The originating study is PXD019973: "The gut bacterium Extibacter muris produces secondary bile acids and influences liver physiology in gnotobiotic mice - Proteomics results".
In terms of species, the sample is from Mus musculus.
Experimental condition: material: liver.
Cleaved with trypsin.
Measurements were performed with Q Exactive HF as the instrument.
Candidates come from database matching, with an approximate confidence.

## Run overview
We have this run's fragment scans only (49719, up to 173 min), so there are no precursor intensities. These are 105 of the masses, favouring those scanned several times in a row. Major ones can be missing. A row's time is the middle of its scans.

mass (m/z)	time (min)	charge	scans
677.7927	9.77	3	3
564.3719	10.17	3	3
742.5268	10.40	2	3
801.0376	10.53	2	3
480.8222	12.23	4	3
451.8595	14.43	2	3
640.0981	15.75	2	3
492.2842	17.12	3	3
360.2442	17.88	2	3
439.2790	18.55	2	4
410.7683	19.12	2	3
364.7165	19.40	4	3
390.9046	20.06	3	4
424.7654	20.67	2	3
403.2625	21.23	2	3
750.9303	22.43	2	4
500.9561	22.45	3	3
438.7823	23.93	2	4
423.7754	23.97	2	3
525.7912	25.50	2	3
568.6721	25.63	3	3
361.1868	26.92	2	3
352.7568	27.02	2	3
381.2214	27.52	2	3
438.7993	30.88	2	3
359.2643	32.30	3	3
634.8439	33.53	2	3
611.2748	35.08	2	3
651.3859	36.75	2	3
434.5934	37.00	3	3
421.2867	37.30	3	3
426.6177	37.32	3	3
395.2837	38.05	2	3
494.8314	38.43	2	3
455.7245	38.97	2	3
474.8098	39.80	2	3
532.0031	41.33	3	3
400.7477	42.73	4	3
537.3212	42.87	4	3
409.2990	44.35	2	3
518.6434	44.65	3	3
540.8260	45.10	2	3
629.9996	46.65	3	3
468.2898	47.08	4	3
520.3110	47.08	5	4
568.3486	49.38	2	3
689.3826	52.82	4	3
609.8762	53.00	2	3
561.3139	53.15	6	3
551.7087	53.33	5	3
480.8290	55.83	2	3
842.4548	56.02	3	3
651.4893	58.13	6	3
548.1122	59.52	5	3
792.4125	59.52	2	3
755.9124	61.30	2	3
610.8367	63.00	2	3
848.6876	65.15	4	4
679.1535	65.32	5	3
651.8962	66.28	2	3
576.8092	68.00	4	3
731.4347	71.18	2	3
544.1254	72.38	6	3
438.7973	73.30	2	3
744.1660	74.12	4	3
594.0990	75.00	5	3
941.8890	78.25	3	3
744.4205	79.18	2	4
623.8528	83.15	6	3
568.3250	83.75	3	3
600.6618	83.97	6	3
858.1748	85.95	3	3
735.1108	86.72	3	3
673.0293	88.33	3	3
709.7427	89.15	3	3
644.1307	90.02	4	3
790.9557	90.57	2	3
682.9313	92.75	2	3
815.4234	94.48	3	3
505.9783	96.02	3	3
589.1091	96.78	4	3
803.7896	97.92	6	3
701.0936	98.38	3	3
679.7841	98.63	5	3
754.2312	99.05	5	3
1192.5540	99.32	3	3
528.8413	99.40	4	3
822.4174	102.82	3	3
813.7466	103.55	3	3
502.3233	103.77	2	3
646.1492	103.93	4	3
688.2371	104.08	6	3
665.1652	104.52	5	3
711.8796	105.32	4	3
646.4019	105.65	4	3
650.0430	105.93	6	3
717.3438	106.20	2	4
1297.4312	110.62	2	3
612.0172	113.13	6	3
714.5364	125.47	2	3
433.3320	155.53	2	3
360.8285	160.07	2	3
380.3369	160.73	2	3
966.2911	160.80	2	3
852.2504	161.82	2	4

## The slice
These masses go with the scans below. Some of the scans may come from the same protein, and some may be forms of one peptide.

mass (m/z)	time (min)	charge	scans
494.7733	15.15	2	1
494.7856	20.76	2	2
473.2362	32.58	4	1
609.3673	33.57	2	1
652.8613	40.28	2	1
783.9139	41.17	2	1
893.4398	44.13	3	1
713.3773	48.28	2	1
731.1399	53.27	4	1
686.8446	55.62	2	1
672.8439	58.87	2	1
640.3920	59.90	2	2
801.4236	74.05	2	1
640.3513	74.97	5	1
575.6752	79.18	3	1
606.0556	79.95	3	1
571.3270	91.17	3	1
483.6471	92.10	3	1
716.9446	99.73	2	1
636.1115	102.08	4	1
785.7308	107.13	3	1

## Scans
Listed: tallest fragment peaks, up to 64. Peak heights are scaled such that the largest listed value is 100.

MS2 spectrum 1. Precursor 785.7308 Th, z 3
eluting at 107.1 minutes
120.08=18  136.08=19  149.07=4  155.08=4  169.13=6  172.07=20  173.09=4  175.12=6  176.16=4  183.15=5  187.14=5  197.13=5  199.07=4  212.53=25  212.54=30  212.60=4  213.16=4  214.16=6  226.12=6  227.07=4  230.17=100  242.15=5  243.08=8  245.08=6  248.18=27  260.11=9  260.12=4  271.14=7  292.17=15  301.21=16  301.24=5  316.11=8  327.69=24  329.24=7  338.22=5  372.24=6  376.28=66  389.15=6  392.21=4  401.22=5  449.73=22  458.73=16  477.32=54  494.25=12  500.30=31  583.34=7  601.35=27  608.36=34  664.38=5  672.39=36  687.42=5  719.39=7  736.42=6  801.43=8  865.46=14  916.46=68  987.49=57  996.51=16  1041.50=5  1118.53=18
Call: (+229.16)-AAQTAEDAMQIMEQMTK(+229.16), 99%
Peak labels:
TA-H2O internal 155.08
TA internal 173.09
QI-CO internal 214.16
ED-H2O internal 227.07
tag ion 230.17
QI internal 242.15
ED internal 245.08
MQ internal 260.11
b_1 301.21
AED internal 316.11
b_2 372.24
y_1 376.28
MEQ internal 389.15
y_2 477.32
b_3 500.30
b_4-H2O 583.34
b_4 601.35
y_3 608.36
b_5 672.39
y_4-NH3 719.39
y_4 736.42
b_6 801.43
y_5 865.46
b_7 916.46
b_8 987.49
y_6 996.51
b_9 1118.53

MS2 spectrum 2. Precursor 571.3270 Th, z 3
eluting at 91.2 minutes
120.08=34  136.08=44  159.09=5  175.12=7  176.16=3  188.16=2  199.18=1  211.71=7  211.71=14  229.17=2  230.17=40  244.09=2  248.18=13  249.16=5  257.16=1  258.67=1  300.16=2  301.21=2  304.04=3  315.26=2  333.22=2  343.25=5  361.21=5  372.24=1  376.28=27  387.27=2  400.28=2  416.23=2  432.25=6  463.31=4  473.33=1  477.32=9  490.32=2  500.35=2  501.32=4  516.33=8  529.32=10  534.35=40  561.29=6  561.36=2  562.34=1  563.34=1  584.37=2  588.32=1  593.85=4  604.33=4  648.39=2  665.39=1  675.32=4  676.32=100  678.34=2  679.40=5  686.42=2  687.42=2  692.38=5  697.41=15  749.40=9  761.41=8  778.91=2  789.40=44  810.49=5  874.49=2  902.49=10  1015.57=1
Call: (+229.16)-MAEDLILYGTK(+229.16), 99%
Peak labels:
immonium Y 136.08
tag ion 230.17
y_3-H2O^2 258.67
a_1 333.22
b_1 361.21
y_1 376.28
b_2 432.25
y_2 477.32
y_3-H2O 516.33
y_3 534.35
b_3 561.29
b_4 676.32
y_4-H2O 679.40
y_4 697.41
a_5 761.41
b_5 789.40
y_5 810.49
a_6 874.49
b_6 902.49
b_7 1015.57

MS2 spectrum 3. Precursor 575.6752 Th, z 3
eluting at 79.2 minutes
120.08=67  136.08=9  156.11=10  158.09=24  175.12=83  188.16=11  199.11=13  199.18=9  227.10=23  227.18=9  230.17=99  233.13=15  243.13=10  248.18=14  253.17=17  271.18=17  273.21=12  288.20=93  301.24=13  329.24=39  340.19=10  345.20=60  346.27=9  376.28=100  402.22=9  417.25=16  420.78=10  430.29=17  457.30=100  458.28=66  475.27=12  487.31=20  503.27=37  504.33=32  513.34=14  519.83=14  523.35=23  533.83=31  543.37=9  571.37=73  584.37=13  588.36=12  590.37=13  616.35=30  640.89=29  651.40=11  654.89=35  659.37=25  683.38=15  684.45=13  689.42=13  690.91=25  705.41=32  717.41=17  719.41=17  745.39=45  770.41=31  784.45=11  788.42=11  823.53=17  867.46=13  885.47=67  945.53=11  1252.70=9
Call: (+229.16)-DILLRPELEELR, 99%
Peak labels:
y_1-NH3 158.09
y_1 175.12
PE-CO internal 199.11
IL-CO internal 199.18
PE internal 227.10
IL internal 227.18
tag ion 230.17
EL internal 243.13
y_2-NH3 271.18
y_2 288.20
PEL internal 340.19
b_1 345.20
y_3 417.25
b_5^2 420.78
a_2 430.29
b_2 458.28
b_7^2 533.83
a_3 543.37
b_3 571.37
b_8^2 590.37
b_9^2 654.89
y_5 659.37
b_4 684.45
y_11^2 690.91
b_10^2 719.41
y_6-H2O 770.41
y_6 788.42
b_5-NH3 823.53
y_7-H2O 867.46
y_7 885.47

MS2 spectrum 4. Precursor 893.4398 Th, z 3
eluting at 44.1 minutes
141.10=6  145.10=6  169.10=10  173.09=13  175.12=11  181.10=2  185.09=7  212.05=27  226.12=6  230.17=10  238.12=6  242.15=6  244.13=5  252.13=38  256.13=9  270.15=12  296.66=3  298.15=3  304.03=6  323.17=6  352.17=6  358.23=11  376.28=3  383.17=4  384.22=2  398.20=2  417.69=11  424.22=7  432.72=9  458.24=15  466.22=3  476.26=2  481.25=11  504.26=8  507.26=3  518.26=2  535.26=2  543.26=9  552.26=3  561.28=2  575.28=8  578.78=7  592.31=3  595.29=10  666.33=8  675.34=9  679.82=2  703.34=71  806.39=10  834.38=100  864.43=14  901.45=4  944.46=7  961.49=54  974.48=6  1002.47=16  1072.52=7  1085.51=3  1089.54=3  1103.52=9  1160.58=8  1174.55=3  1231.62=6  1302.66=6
Call: (+229.16)-QC(+57.02)GQMPATATTAAAQPPTAHGPER, 99%
Peak labels:
PA-CO internal 141.10
AT-CO internal 145.10
PA internal 169.10
AT internal 173.09
y_1 175.12
QP internal 226.12
tag ion 230.17
ATA internal 244.13
PAT-H2O internal 252.13
PAT internal 270.15
y_5^2 298.15
QPP internal 323.17
b_1 358.23
QPPT internal 424.22
y_8^2 432.72
y_4 458.24
y_9^2 481.25
PPTAH internal 504.26
b_2 518.26
PPTAHG internal 561.28
b_3 575.28
y_5 595.29
y_6 666.33
a_4 675.34
b_4 703.34
a_5 806.39
b_5 834.38
y_8 864.43
y_9-NH3 944.46
y_9 961.49
a_7 974.48
b_7 1002.47
y_10-NH3 1072.52
b_8-H2O 1085.51
y_10 1089.54
b_8 1103.52
y_11 1160.58
b_9 1174.55
y_12 1231.62
y_13 1302.66

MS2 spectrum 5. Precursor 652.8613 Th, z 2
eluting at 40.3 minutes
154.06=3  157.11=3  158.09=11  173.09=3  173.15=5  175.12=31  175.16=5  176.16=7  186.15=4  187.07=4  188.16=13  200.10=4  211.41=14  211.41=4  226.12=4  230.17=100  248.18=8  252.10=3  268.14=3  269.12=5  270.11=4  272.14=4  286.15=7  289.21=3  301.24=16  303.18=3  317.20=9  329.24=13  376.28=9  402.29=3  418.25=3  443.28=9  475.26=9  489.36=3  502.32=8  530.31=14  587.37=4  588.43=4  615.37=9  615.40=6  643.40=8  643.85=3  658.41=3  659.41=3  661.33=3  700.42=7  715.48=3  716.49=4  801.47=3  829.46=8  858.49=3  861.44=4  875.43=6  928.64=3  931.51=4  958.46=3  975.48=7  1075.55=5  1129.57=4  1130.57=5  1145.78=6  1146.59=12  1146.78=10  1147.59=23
Call: (+229.16)-VNSLGETAQR as its M+1 isotope, 90%
Peak labels:
y_1-H2O 157.11
y_1-NH3 158.09
y_1 175.12
tag ion 230.17
y_2-NH3 286.15
a_1 301.24
y_2 303.18
b_1 329.24
b_2 443.28
y_4 475.26
a_3 502.32
b_3 530.31
a_4 615.40
b_4 643.40
p-NH3^2 643.85
y_6 661.33
b_5 700.42
a_6 801.47
b_6 829.46
y_8 861.44
y_9-NH3 958.46
y_9 975.48

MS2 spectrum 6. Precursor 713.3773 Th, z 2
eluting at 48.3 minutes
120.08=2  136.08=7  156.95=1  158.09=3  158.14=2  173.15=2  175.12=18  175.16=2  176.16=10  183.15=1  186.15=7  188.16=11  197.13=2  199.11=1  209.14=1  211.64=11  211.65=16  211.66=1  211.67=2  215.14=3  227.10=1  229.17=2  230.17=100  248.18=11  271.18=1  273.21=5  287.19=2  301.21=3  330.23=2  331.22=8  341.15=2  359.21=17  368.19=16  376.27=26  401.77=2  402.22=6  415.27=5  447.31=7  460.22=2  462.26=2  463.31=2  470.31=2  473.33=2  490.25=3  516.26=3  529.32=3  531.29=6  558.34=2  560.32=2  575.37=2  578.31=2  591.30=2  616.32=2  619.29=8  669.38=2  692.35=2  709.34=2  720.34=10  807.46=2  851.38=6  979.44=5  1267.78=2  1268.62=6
Call: (+229.16)-EMETMQAK(+229.16), 99%
Peak labels:
tag ion 230.17
a_1 331.22
b_1 359.21
y_1 376.27
y_2 447.31
a_2 462.26
b_2 490.25
y_3-NH3 558.34
y_3 575.37
a_3 591.30
b_3 619.29
a_4 692.35
b_4 720.34
y_5 807.46
b_5 851.38
b_6 979.44

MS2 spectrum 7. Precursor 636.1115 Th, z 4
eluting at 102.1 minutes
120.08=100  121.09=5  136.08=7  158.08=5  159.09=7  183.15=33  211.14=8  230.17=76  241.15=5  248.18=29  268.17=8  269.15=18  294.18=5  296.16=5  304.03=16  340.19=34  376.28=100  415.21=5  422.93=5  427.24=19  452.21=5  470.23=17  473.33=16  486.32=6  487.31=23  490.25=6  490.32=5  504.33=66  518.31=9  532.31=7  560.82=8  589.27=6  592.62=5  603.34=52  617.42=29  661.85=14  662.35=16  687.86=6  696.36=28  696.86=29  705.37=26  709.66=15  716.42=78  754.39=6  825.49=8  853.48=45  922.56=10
Call: (+229.16)-MELLHPLGSDSPITGFLQK(+229.16), 99%
Peak labels:
immonium F 120.08
PL-CO internal 183.15
PL internal 211.14
tag ion 230.17
PLG internal 268.17
y_1 376.28
b_5^2 427.24
PLGSD internal 470.23
y_2-H2O 486.32
y_2-NH3 487.31
b_2 490.25
y_2 504.33
b_7^2 532.31
b_8^2 560.82
b_3 603.34
y_3 617.42
b_10^2 661.85
b_10^2 isotope 662.35
b_11-H2O^2 696.36
b_11-H2O^2 isotope 696.86
b_11^2 705.37
b_4 716.42
a_5 825.49
b_5 853.48
y_6 922.56

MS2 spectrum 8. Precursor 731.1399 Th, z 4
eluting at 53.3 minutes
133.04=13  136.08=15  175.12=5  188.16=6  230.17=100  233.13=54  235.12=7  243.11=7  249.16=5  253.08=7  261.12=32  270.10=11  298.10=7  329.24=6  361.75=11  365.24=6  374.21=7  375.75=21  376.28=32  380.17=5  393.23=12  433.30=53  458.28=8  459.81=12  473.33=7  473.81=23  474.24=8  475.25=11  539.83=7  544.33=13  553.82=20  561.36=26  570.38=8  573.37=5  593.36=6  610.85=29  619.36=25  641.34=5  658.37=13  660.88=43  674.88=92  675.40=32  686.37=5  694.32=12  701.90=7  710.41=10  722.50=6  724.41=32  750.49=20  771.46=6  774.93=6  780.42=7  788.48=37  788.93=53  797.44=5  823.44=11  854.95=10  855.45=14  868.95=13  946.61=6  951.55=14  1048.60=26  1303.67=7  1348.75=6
Call: (+229.16)-YK(+229.16)PVC(+57.02)NQVEC(+57.02)HPYLNQGK(+229.16), 99%
Peak labels:
immonium C(cam) 133.04
immonium Y 136.08
tag ion 230.17
PY-CO internal 233.13
HP internal 235.12
NQ internal 243.11
PY internal 261.12
C(+57.02)H-CO internal 270.10
C(+57.02)H internal 298.10
a_1 365.24
PYL internal 374.21
b_2^2 375.75
y_1 376.28
b_1 393.23
y_2 433.30
b_4^2 473.81
y_3-NH3 544.33
b_5^2 553.82
y_3 561.36
b_6^2 610.85
y_4-NH3 658.37
b_7^2 674.88
y_4 675.40
a_2 722.50
b_8^2 724.41
b_2 750.49
y_5-NH3 771.46
b_9-NH3^2 780.42
y_5 788.48
b_9^2 788.93
b_10^2 868.95
b_4 946.61
y_6 951.55
y_7 1048.60
b_7 1348.75

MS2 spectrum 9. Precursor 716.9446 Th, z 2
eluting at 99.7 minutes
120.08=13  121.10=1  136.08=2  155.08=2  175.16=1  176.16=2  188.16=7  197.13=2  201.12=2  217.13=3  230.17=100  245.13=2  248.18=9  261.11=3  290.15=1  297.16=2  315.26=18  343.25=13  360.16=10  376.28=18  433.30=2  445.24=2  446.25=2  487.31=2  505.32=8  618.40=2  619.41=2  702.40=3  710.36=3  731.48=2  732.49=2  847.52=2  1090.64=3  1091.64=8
Call: (+229.16)-IPFDLLEK(+229.16), 98%
Peak labels:
immonium F 120.08
tag ion 230.17
a_1 315.26
b_1 343.25
PFD internal 360.16
y_1 376.28
y_2-H2O 487.31
y_2 505.32
y_3 618.40
b_4 702.40
y_4 731.48
y_7 1090.64

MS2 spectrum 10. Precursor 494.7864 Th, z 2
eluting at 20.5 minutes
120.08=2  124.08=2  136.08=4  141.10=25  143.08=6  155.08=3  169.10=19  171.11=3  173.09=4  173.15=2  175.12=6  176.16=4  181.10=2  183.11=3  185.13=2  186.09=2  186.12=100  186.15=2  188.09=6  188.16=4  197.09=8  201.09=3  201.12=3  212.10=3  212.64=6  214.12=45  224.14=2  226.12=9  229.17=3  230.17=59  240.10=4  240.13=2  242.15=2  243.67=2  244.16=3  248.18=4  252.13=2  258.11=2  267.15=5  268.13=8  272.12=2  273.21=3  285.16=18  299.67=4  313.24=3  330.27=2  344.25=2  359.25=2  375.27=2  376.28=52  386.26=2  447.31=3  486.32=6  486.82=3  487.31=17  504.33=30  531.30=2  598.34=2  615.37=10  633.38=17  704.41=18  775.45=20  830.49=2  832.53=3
Call: NVAAEQK(+229.16), 99%
Peak labels:
AA internal 143.08
VA internal 171.11
AE-CO internal 173.09
a_2 186.12
b_2-NH3 197.09
AE internal 201.09
b_2 214.12
tag ion 230.17
EQ-H2O internal 240.10
VAA internal 242.15
EQ internal 258.11
b_3-H2O 267.15
b_3-NH3 268.13
AAE internal 272.12
b_3 285.16
y_1-NH3 359.25
y_1 376.28
y_2-H2O 486.32
y_2-NH3 487.31
y_2 504.33
y_3-H2O 615.37
y_3 633.38
y_4 704.41
y_5 775.45

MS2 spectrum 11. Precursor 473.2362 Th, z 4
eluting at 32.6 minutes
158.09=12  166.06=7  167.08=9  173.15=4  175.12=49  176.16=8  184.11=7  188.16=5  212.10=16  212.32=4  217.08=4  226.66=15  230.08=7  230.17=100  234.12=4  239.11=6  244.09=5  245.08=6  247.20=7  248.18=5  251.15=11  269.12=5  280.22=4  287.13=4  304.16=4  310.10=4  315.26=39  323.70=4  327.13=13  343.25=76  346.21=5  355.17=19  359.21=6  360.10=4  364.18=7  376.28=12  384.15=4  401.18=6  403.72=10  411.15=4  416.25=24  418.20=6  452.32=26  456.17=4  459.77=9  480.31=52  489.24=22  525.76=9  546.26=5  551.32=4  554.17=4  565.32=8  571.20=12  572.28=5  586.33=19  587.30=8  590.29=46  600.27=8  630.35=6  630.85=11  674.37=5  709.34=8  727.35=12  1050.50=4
Call: (+229.16)-LHPNDEDIHTANER, 99%
Peak labels:
y_1-NH3 158.09
y_1 175.12
PN-CO internal 184.11
PN internal 212.10
DE-CO internal 217.08
ND internal 230.08
tag ion 230.17
HT internal 239.11
NE internal 244.09
DE internal 245.08
IH internal 251.15
y_2-NH3 287.13
y_2 304.16
a_1 315.26
PND internal 327.13
b_1 343.25
b_4^2 346.21
y_6-H2O^2 355.17
DED internal 360.10
y_6^2 364.18
y_3-NH3 401.18
b_5^2 403.72
y_3 418.20
a_2 452.32
PNDE internal 456.17
b_2 480.31
y_4 489.24
b_7^2 525.76
PNDED internal 571.20
y_5-H2O 572.28
y_5 590.29
y_10^2 600.27
y_6-H2O 709.34
y_6 727.35
b_7 1050.50

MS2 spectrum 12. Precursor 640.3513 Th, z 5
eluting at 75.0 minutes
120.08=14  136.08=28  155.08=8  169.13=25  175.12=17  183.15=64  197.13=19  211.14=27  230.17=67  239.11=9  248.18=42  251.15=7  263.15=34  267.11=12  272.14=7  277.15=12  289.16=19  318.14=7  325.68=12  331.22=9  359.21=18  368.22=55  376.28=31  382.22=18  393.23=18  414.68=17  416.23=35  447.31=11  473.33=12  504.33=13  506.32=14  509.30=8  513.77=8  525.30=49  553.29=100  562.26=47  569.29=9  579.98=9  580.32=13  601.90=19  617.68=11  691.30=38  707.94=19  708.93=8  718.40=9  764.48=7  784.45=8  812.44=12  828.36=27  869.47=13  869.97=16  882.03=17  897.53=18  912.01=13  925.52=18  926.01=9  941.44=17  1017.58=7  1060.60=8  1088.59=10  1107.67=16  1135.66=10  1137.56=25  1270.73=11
Call: (+229.16)-EGHPIYPQLRPGYIPIPVLHEGSENR, 90%
Peak labels:
immonium Y 136.08
PG internal 155.08
PV-CO internal 169.13
y_1 175.12
PI-CO internal 183.15
PV internal 197.13
PI internal 211.14
tag ion 230.17
HE-CO internal 239.11
LH internal 251.15
HE internal 267.11
y_2-NH3 272.14
b_3^2 277.15
y_2 289.16
PGY internal 318.14
b_4^2 325.68
a_1 331.22
b_1 359.21
b_5^2 382.22
y_7^2 414.68
b_2 416.23
a_3 525.30
b_3 553.29
y_5 562.26
y_10^2 569.29
b_13^3 579.98
b_13^3 isotope 580.32
b_14^3 617.68
y_6 691.30
y_7 828.36
b_13^2 869.47
b_13^2 isotope 869.97
b_14^2 926.01
y_8 941.44
y_10 1137.56

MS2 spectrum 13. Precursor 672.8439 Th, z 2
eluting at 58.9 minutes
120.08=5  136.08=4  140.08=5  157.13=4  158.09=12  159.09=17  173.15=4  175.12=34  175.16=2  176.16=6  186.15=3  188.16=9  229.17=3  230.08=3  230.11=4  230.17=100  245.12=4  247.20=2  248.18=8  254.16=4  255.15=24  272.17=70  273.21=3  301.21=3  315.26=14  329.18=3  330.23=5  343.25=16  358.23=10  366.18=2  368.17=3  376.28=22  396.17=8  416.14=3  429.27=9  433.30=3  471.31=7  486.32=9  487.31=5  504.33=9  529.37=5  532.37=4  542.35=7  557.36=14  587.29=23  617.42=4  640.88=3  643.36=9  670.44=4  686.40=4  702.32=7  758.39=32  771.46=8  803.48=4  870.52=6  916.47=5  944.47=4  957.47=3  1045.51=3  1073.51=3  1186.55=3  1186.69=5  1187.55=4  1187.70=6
Call: (+229.16)-IQGDDWEPR, 99%
Peak labels:
y_1-NH3 158.09
immonium W 159.09
y_1 175.12
tag ion 230.17
y_2-H2O 254.16
y_2-NH3 255.15
y_2 272.17
a_1 315.26
b_1 343.25
QGDD internal 416.14
b_2 471.31
y_4 587.29
b_4 643.36
y_5 702.32
b_5 758.39
a_6 916.47
b_6 944.47
a_7 1045.51
b_7 1073.51

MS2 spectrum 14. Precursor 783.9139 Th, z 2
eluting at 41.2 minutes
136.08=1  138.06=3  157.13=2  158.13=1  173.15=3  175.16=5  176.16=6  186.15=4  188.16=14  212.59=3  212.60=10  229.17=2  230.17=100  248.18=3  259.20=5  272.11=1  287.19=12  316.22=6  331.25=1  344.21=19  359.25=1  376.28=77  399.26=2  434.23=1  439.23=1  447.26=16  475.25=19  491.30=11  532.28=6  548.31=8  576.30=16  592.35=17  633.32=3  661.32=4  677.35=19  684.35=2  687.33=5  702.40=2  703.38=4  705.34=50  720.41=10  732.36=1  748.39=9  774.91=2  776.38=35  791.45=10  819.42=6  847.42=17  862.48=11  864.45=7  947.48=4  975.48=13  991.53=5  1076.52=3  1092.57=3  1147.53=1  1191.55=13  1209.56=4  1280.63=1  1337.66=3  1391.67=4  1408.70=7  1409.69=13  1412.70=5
Call: (+229.16)-GGMTEAAQTDK(+229.16), 99%
Peak labels:
tag ion 230.17
a_1 259.20
b_1 287.19
a_2 316.22
b_2 344.21
y_1-NH3 359.25
y_1 376.28
a_3 447.26
b_3 475.25
y_2 491.30
a_4 548.31
b_4 576.30
y_3 592.35
a_5 677.35
b_5-H2O 687.33
y_4-H2O 702.40
y_4-NH3 703.38
b_5 705.34
y_4 720.41
a_6 748.39
p-H2O^2 774.91
b_6 776.38
y_5 791.45
a_7 819.42
b_7 847.42
y_6 862.48
a_8 947.48
b_8 975.48
y_7 991.53
b_9 1076.52
y_8 1092.57
b_10 1191.55
y_10 1280.63

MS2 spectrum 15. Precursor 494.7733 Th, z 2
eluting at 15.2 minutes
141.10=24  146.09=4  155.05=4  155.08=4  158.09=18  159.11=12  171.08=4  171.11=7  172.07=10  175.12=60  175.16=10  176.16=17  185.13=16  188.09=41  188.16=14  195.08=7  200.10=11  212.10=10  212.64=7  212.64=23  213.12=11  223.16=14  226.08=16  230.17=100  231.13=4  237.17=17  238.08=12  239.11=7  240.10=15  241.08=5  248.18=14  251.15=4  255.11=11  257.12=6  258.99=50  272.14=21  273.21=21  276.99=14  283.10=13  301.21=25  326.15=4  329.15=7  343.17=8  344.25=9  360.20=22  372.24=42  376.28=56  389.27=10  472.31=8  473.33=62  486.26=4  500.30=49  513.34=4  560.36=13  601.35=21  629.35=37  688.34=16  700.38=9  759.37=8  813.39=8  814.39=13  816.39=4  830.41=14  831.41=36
Call: (+229.16)-AAQEANR, 99%
Peak labels:
y_1-NH3 158.09
y_1 175.12
tag ion 230.17
y_2-NH3 272.14
a_1 273.21
b_1 301.21
AQE internal 329.15
y_3-NH3 343.17
a_2 344.25
y_3 360.20
b_2 372.24
a_3 472.31
p-NH3^2 486.26
b_3 500.30
a_4 601.35
b_4 629.35
y_6 688.34
b_5 700.38

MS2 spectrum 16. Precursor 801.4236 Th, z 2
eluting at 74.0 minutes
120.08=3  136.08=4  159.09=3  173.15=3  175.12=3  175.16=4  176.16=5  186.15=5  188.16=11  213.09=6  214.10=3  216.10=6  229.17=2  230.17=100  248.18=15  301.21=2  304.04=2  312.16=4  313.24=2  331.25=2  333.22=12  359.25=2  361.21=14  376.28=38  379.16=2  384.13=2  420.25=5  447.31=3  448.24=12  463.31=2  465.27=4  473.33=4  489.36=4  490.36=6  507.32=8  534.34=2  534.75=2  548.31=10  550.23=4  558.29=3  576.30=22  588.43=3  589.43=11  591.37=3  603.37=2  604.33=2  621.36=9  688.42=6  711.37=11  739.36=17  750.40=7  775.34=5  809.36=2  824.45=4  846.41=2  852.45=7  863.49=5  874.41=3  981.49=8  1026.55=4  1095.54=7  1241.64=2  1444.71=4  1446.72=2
Call: (+229.16)-MSQYLENMK(+229.16), 99%
Peak labels:
immonium Y 136.08
SQ internal 216.10
tag ion 230.17
a_1 333.22
y_1-NH3 359.25
b_1 361.21
y_1 376.28
SQY internal 379.16
a_2 420.25
b_2 448.24
y_2 507.32
a_3 548.31
b_3-H2O 558.29
b_3 576.30
y_3-NH3 604.33
y_3 621.36
a_4 711.37
b_4 739.36
y_4 750.40
a_5 824.45
b_5 852.45
y_5 863.49
b_6 981.49
y_6 1026.55
b_7 1095.54
y_8 1241.64

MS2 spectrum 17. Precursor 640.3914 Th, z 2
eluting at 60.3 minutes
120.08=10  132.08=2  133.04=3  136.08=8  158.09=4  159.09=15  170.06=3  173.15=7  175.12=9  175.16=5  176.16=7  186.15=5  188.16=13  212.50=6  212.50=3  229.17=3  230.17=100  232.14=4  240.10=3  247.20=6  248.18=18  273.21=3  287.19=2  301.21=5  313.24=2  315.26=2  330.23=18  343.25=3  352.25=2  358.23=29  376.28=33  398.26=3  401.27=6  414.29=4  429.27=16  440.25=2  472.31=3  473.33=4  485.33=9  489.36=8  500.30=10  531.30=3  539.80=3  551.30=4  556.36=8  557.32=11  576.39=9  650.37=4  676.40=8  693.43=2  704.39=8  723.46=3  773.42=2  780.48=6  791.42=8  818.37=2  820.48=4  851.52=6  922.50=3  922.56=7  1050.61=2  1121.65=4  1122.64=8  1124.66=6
Call: (+229.16)-QAAGFSLK(+229.16), 99%
Peak labels:
immonium F 120.08
tag ion 230.17
a_1 330.23
b_1 358.23
y_1 376.28
a_2 401.27
b_2 429.27
a_3 472.31
y_2 489.36
b_3 500.30
b_4 557.32
y_3 576.39
a_5 676.40
b_5 704.39
y_4 723.46
b_6-H2O 773.42
y_5 780.48
b_6 791.42
y_6 851.52
y_7 922.56

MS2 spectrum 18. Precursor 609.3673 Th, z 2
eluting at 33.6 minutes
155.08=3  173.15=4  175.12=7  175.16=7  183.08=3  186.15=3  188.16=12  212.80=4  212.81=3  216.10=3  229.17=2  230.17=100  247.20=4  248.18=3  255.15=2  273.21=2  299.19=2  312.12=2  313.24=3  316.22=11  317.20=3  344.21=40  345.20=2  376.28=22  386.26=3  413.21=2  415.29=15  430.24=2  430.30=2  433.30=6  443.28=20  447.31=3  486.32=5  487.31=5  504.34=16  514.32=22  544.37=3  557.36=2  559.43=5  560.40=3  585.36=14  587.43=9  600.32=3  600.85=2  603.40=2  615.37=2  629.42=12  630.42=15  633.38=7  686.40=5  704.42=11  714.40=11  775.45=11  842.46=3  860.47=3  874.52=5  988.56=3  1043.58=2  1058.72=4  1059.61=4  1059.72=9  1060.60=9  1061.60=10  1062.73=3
Against scan 10, the neutral mass is about 229.16 Da heavier. The peaks in common include that scan's y_1, y_2, y_3, y_4 and y_5. Moved by the same mass: that scan's b_2 to 443.28, b_3 to 514.32.
Call: (+229.16)-NVAAEQK(+229.16), 99%
Peak labels:
tag ion 230.17
a_1 316.22
b_1 344.21
y_1 376.28
a_2 415.29
b_2 443.28
a_3 486.32
y_2-NH3 487.31
y_2 504.34
b_3 514.32
a_4 557.36
b_4 585.36
p-NH3^2 600.85
y_3-H2O 615.37
y_3 633.38
y_4-H2O 686.40
y_4 704.42
b_5 714.40
y_5 775.45
b_6 842.46
y_6 874.52

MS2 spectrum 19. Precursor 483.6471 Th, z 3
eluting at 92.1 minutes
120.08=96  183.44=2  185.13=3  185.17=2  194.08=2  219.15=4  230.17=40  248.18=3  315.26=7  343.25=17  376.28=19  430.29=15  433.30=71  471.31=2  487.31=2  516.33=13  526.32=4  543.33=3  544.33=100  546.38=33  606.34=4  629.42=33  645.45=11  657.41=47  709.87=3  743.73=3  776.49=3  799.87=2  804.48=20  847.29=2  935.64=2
Call: (+229.16)-LSNIFVIGK(+229.16), 99%
Peak labels:
immonium F 120.08
tag ion 230.17
a_1 315.26
b_1 343.25
y_1 376.28
b_2 430.29
y_2 433.30
a_3 516.33
b_3-H2O 526.32
b_3 544.33
y_3 546.38
a_4 629.42
y_4 645.45
b_4 657.41
a_5 776.49
b_5 804.48

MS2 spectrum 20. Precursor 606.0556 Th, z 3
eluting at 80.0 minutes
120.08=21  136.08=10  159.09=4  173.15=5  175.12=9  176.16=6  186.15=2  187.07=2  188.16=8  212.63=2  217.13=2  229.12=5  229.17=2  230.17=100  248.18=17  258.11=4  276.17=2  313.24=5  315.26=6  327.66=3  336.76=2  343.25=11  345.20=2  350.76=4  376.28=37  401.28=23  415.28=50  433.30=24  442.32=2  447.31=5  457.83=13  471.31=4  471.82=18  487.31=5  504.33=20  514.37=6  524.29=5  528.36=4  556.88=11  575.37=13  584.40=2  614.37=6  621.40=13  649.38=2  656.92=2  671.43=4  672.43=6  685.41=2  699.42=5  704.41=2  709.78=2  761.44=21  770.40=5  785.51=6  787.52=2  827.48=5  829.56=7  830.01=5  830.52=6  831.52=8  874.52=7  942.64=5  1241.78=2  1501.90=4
Call: (+229.16)-LK(+229.16)ELIGEAAGK(+229.16), 99%
Peak labels:
GE internal 187.07
tag ion 230.17
GEA internal 258.11
a_1 315.26
b_1 343.25
b_2^2 350.76
y_1 376.28
b_3^2 415.28
y_2 433.30
b_4^2 471.82
y_3-NH3 487.31
y_3 504.33
b_5^2 528.36
b_6^2 556.88
y_4 575.37
b_7^2 621.40
b_8^2 656.92
y_5 704.41
y_6 761.44
b_3 829.56
y_7 874.52
b_4 942.64
b_7 1241.78

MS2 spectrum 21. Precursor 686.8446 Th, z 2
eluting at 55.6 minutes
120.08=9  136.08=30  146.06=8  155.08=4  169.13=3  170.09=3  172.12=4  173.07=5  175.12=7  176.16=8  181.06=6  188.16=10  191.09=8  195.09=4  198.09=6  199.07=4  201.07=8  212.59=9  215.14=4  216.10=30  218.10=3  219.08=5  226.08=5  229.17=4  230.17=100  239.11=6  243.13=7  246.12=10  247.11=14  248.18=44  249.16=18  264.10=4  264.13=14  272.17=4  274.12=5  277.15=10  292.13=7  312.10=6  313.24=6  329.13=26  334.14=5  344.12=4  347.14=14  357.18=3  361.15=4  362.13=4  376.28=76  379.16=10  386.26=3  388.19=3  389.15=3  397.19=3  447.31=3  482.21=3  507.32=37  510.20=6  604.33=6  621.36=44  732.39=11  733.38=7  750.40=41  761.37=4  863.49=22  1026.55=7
Compared with scan 16, the neutral mass is about 229.16 Da lighter. Shared peaks include scan 16's y_1, y_2, y_3, y_4, y_5 and y_6. Shifted by that mass: that scan's b_2 to 219.08, b_3 to 347.14, b_4 to 510.20.
Call: MSQYLENMK(+229.16), 99%
Peak labels:
immonium Y 136.08
a_2 191.09
SQ-H2O internal 198.09
b_2-H2O 201.07
LE-CO internal 215.14
SQ internal 216.10
b_2 219.08
tag ion 230.17
LE internal 243.13
YL-CO internal 249.16
QY-CO internal 264.13
YL internal 277.15
QY internal 292.13
b_3-H2O 329.13
b_3 347.14
LEN internal 357.18
SQY-H2O internal 361.15
y_1 376.28
SQY internal 379.16
a_4 482.21
y_2 507.32
b_4 510.20
y_3-NH3 604.33
y_3 621.36
y_4-H2O 732.39
y_4-NH3 733.38
y_4 750.40
y_5 863.49
y_6 1026.55

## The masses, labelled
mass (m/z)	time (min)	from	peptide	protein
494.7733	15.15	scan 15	(+229.16)-AAQEANR	Clip1
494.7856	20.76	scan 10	NVAAEQK(+229.16)	Bag3
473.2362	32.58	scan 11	(+229.16)-LHPNDEDIHTANER	Asl
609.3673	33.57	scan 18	(+229.16)-NVAAEQK(+229.16)	Bag3
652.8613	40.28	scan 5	(+229.16)-VNSLGETAQR as its M+1 isotope	Sptan1
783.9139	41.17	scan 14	(+229.16)-GGMTEAAQTDK(+229.16)	Bag3
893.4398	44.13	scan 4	(+229.16)-QC(+57.02)GQMPATATTAAAQPPTAHGPER	Bag3
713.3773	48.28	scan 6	(+229.16)-EMETMQAK(+229.16)	Clip1
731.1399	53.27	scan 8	(+229.16)-YK(+229.16)PVC(+57.02)NQVEC(+57.02)HPYLNQGK(+229.16)	Akr1c6
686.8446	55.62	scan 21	MSQYLENMK(+229.16)	Cyb5r3
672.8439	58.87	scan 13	(+229.16)-IQGDDWEPR	Bag3
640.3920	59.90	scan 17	(+229.16)-QAAGFSLK(+229.16)	Qprt
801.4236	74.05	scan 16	(+229.16)-MSQYLENMK(+229.16)	Cyb5r3
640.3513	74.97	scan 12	(+229.16)-EGHPIYPQLRPGYIPIPVLHEGSENR	Bag3
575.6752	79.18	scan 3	(+229.16)-DILLRPELEELR	Cyb5r3
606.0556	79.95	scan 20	(+229.16)-LK(+229.16)ELIGEAAGK(+229.16)	Asl
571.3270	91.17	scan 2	(+229.16)-MAEDLILYGTK(+229.16)	Asl
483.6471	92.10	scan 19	(+229.16)-LSNIFVIGK(+229.16)	Rps4x
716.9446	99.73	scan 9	(+229.16)-IPFDLLEK(+229.16)	Gigyf2
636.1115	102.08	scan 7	(+229.16)-MELLHPLGSDSPITGFLQK(+229.16)	Mcee
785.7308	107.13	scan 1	(+229.16)-AAQTAEDAMQIMEQMTK(+229.16)	Clip1

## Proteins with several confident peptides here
- Scans 1, 6 and 15: 3 peptides of CAP-Gly domain-containing linker protein 1 (Clip1, Q922J3). These scans cover residues 644-651, 1013-1019 and 1037-1053 of its 1391 residues.
- Scans 2, 11 and 20: 3 peptides of Argininosuccinate lyase (Asl, Q91YI0). These scans cover residues 81-94, 96-106 and 256-266 of its 464 residues.
- Scans 3, 16 and 21: 2 peptides of NADH-cytochrome b5 reductase 3 (Cyb5r3, Q9DCN2). These scans cover residues 127-135 and 215-226 of its 301 residues.
- Scans 4, 10, 12, 13, 14 and 18: 5 peptides of BAG family molecular chaperone regulator 3 (Bag3, Q9JLV1). These scans cover residues 83-108, 142-176, 256-264 and 394-400 of its 577 residues.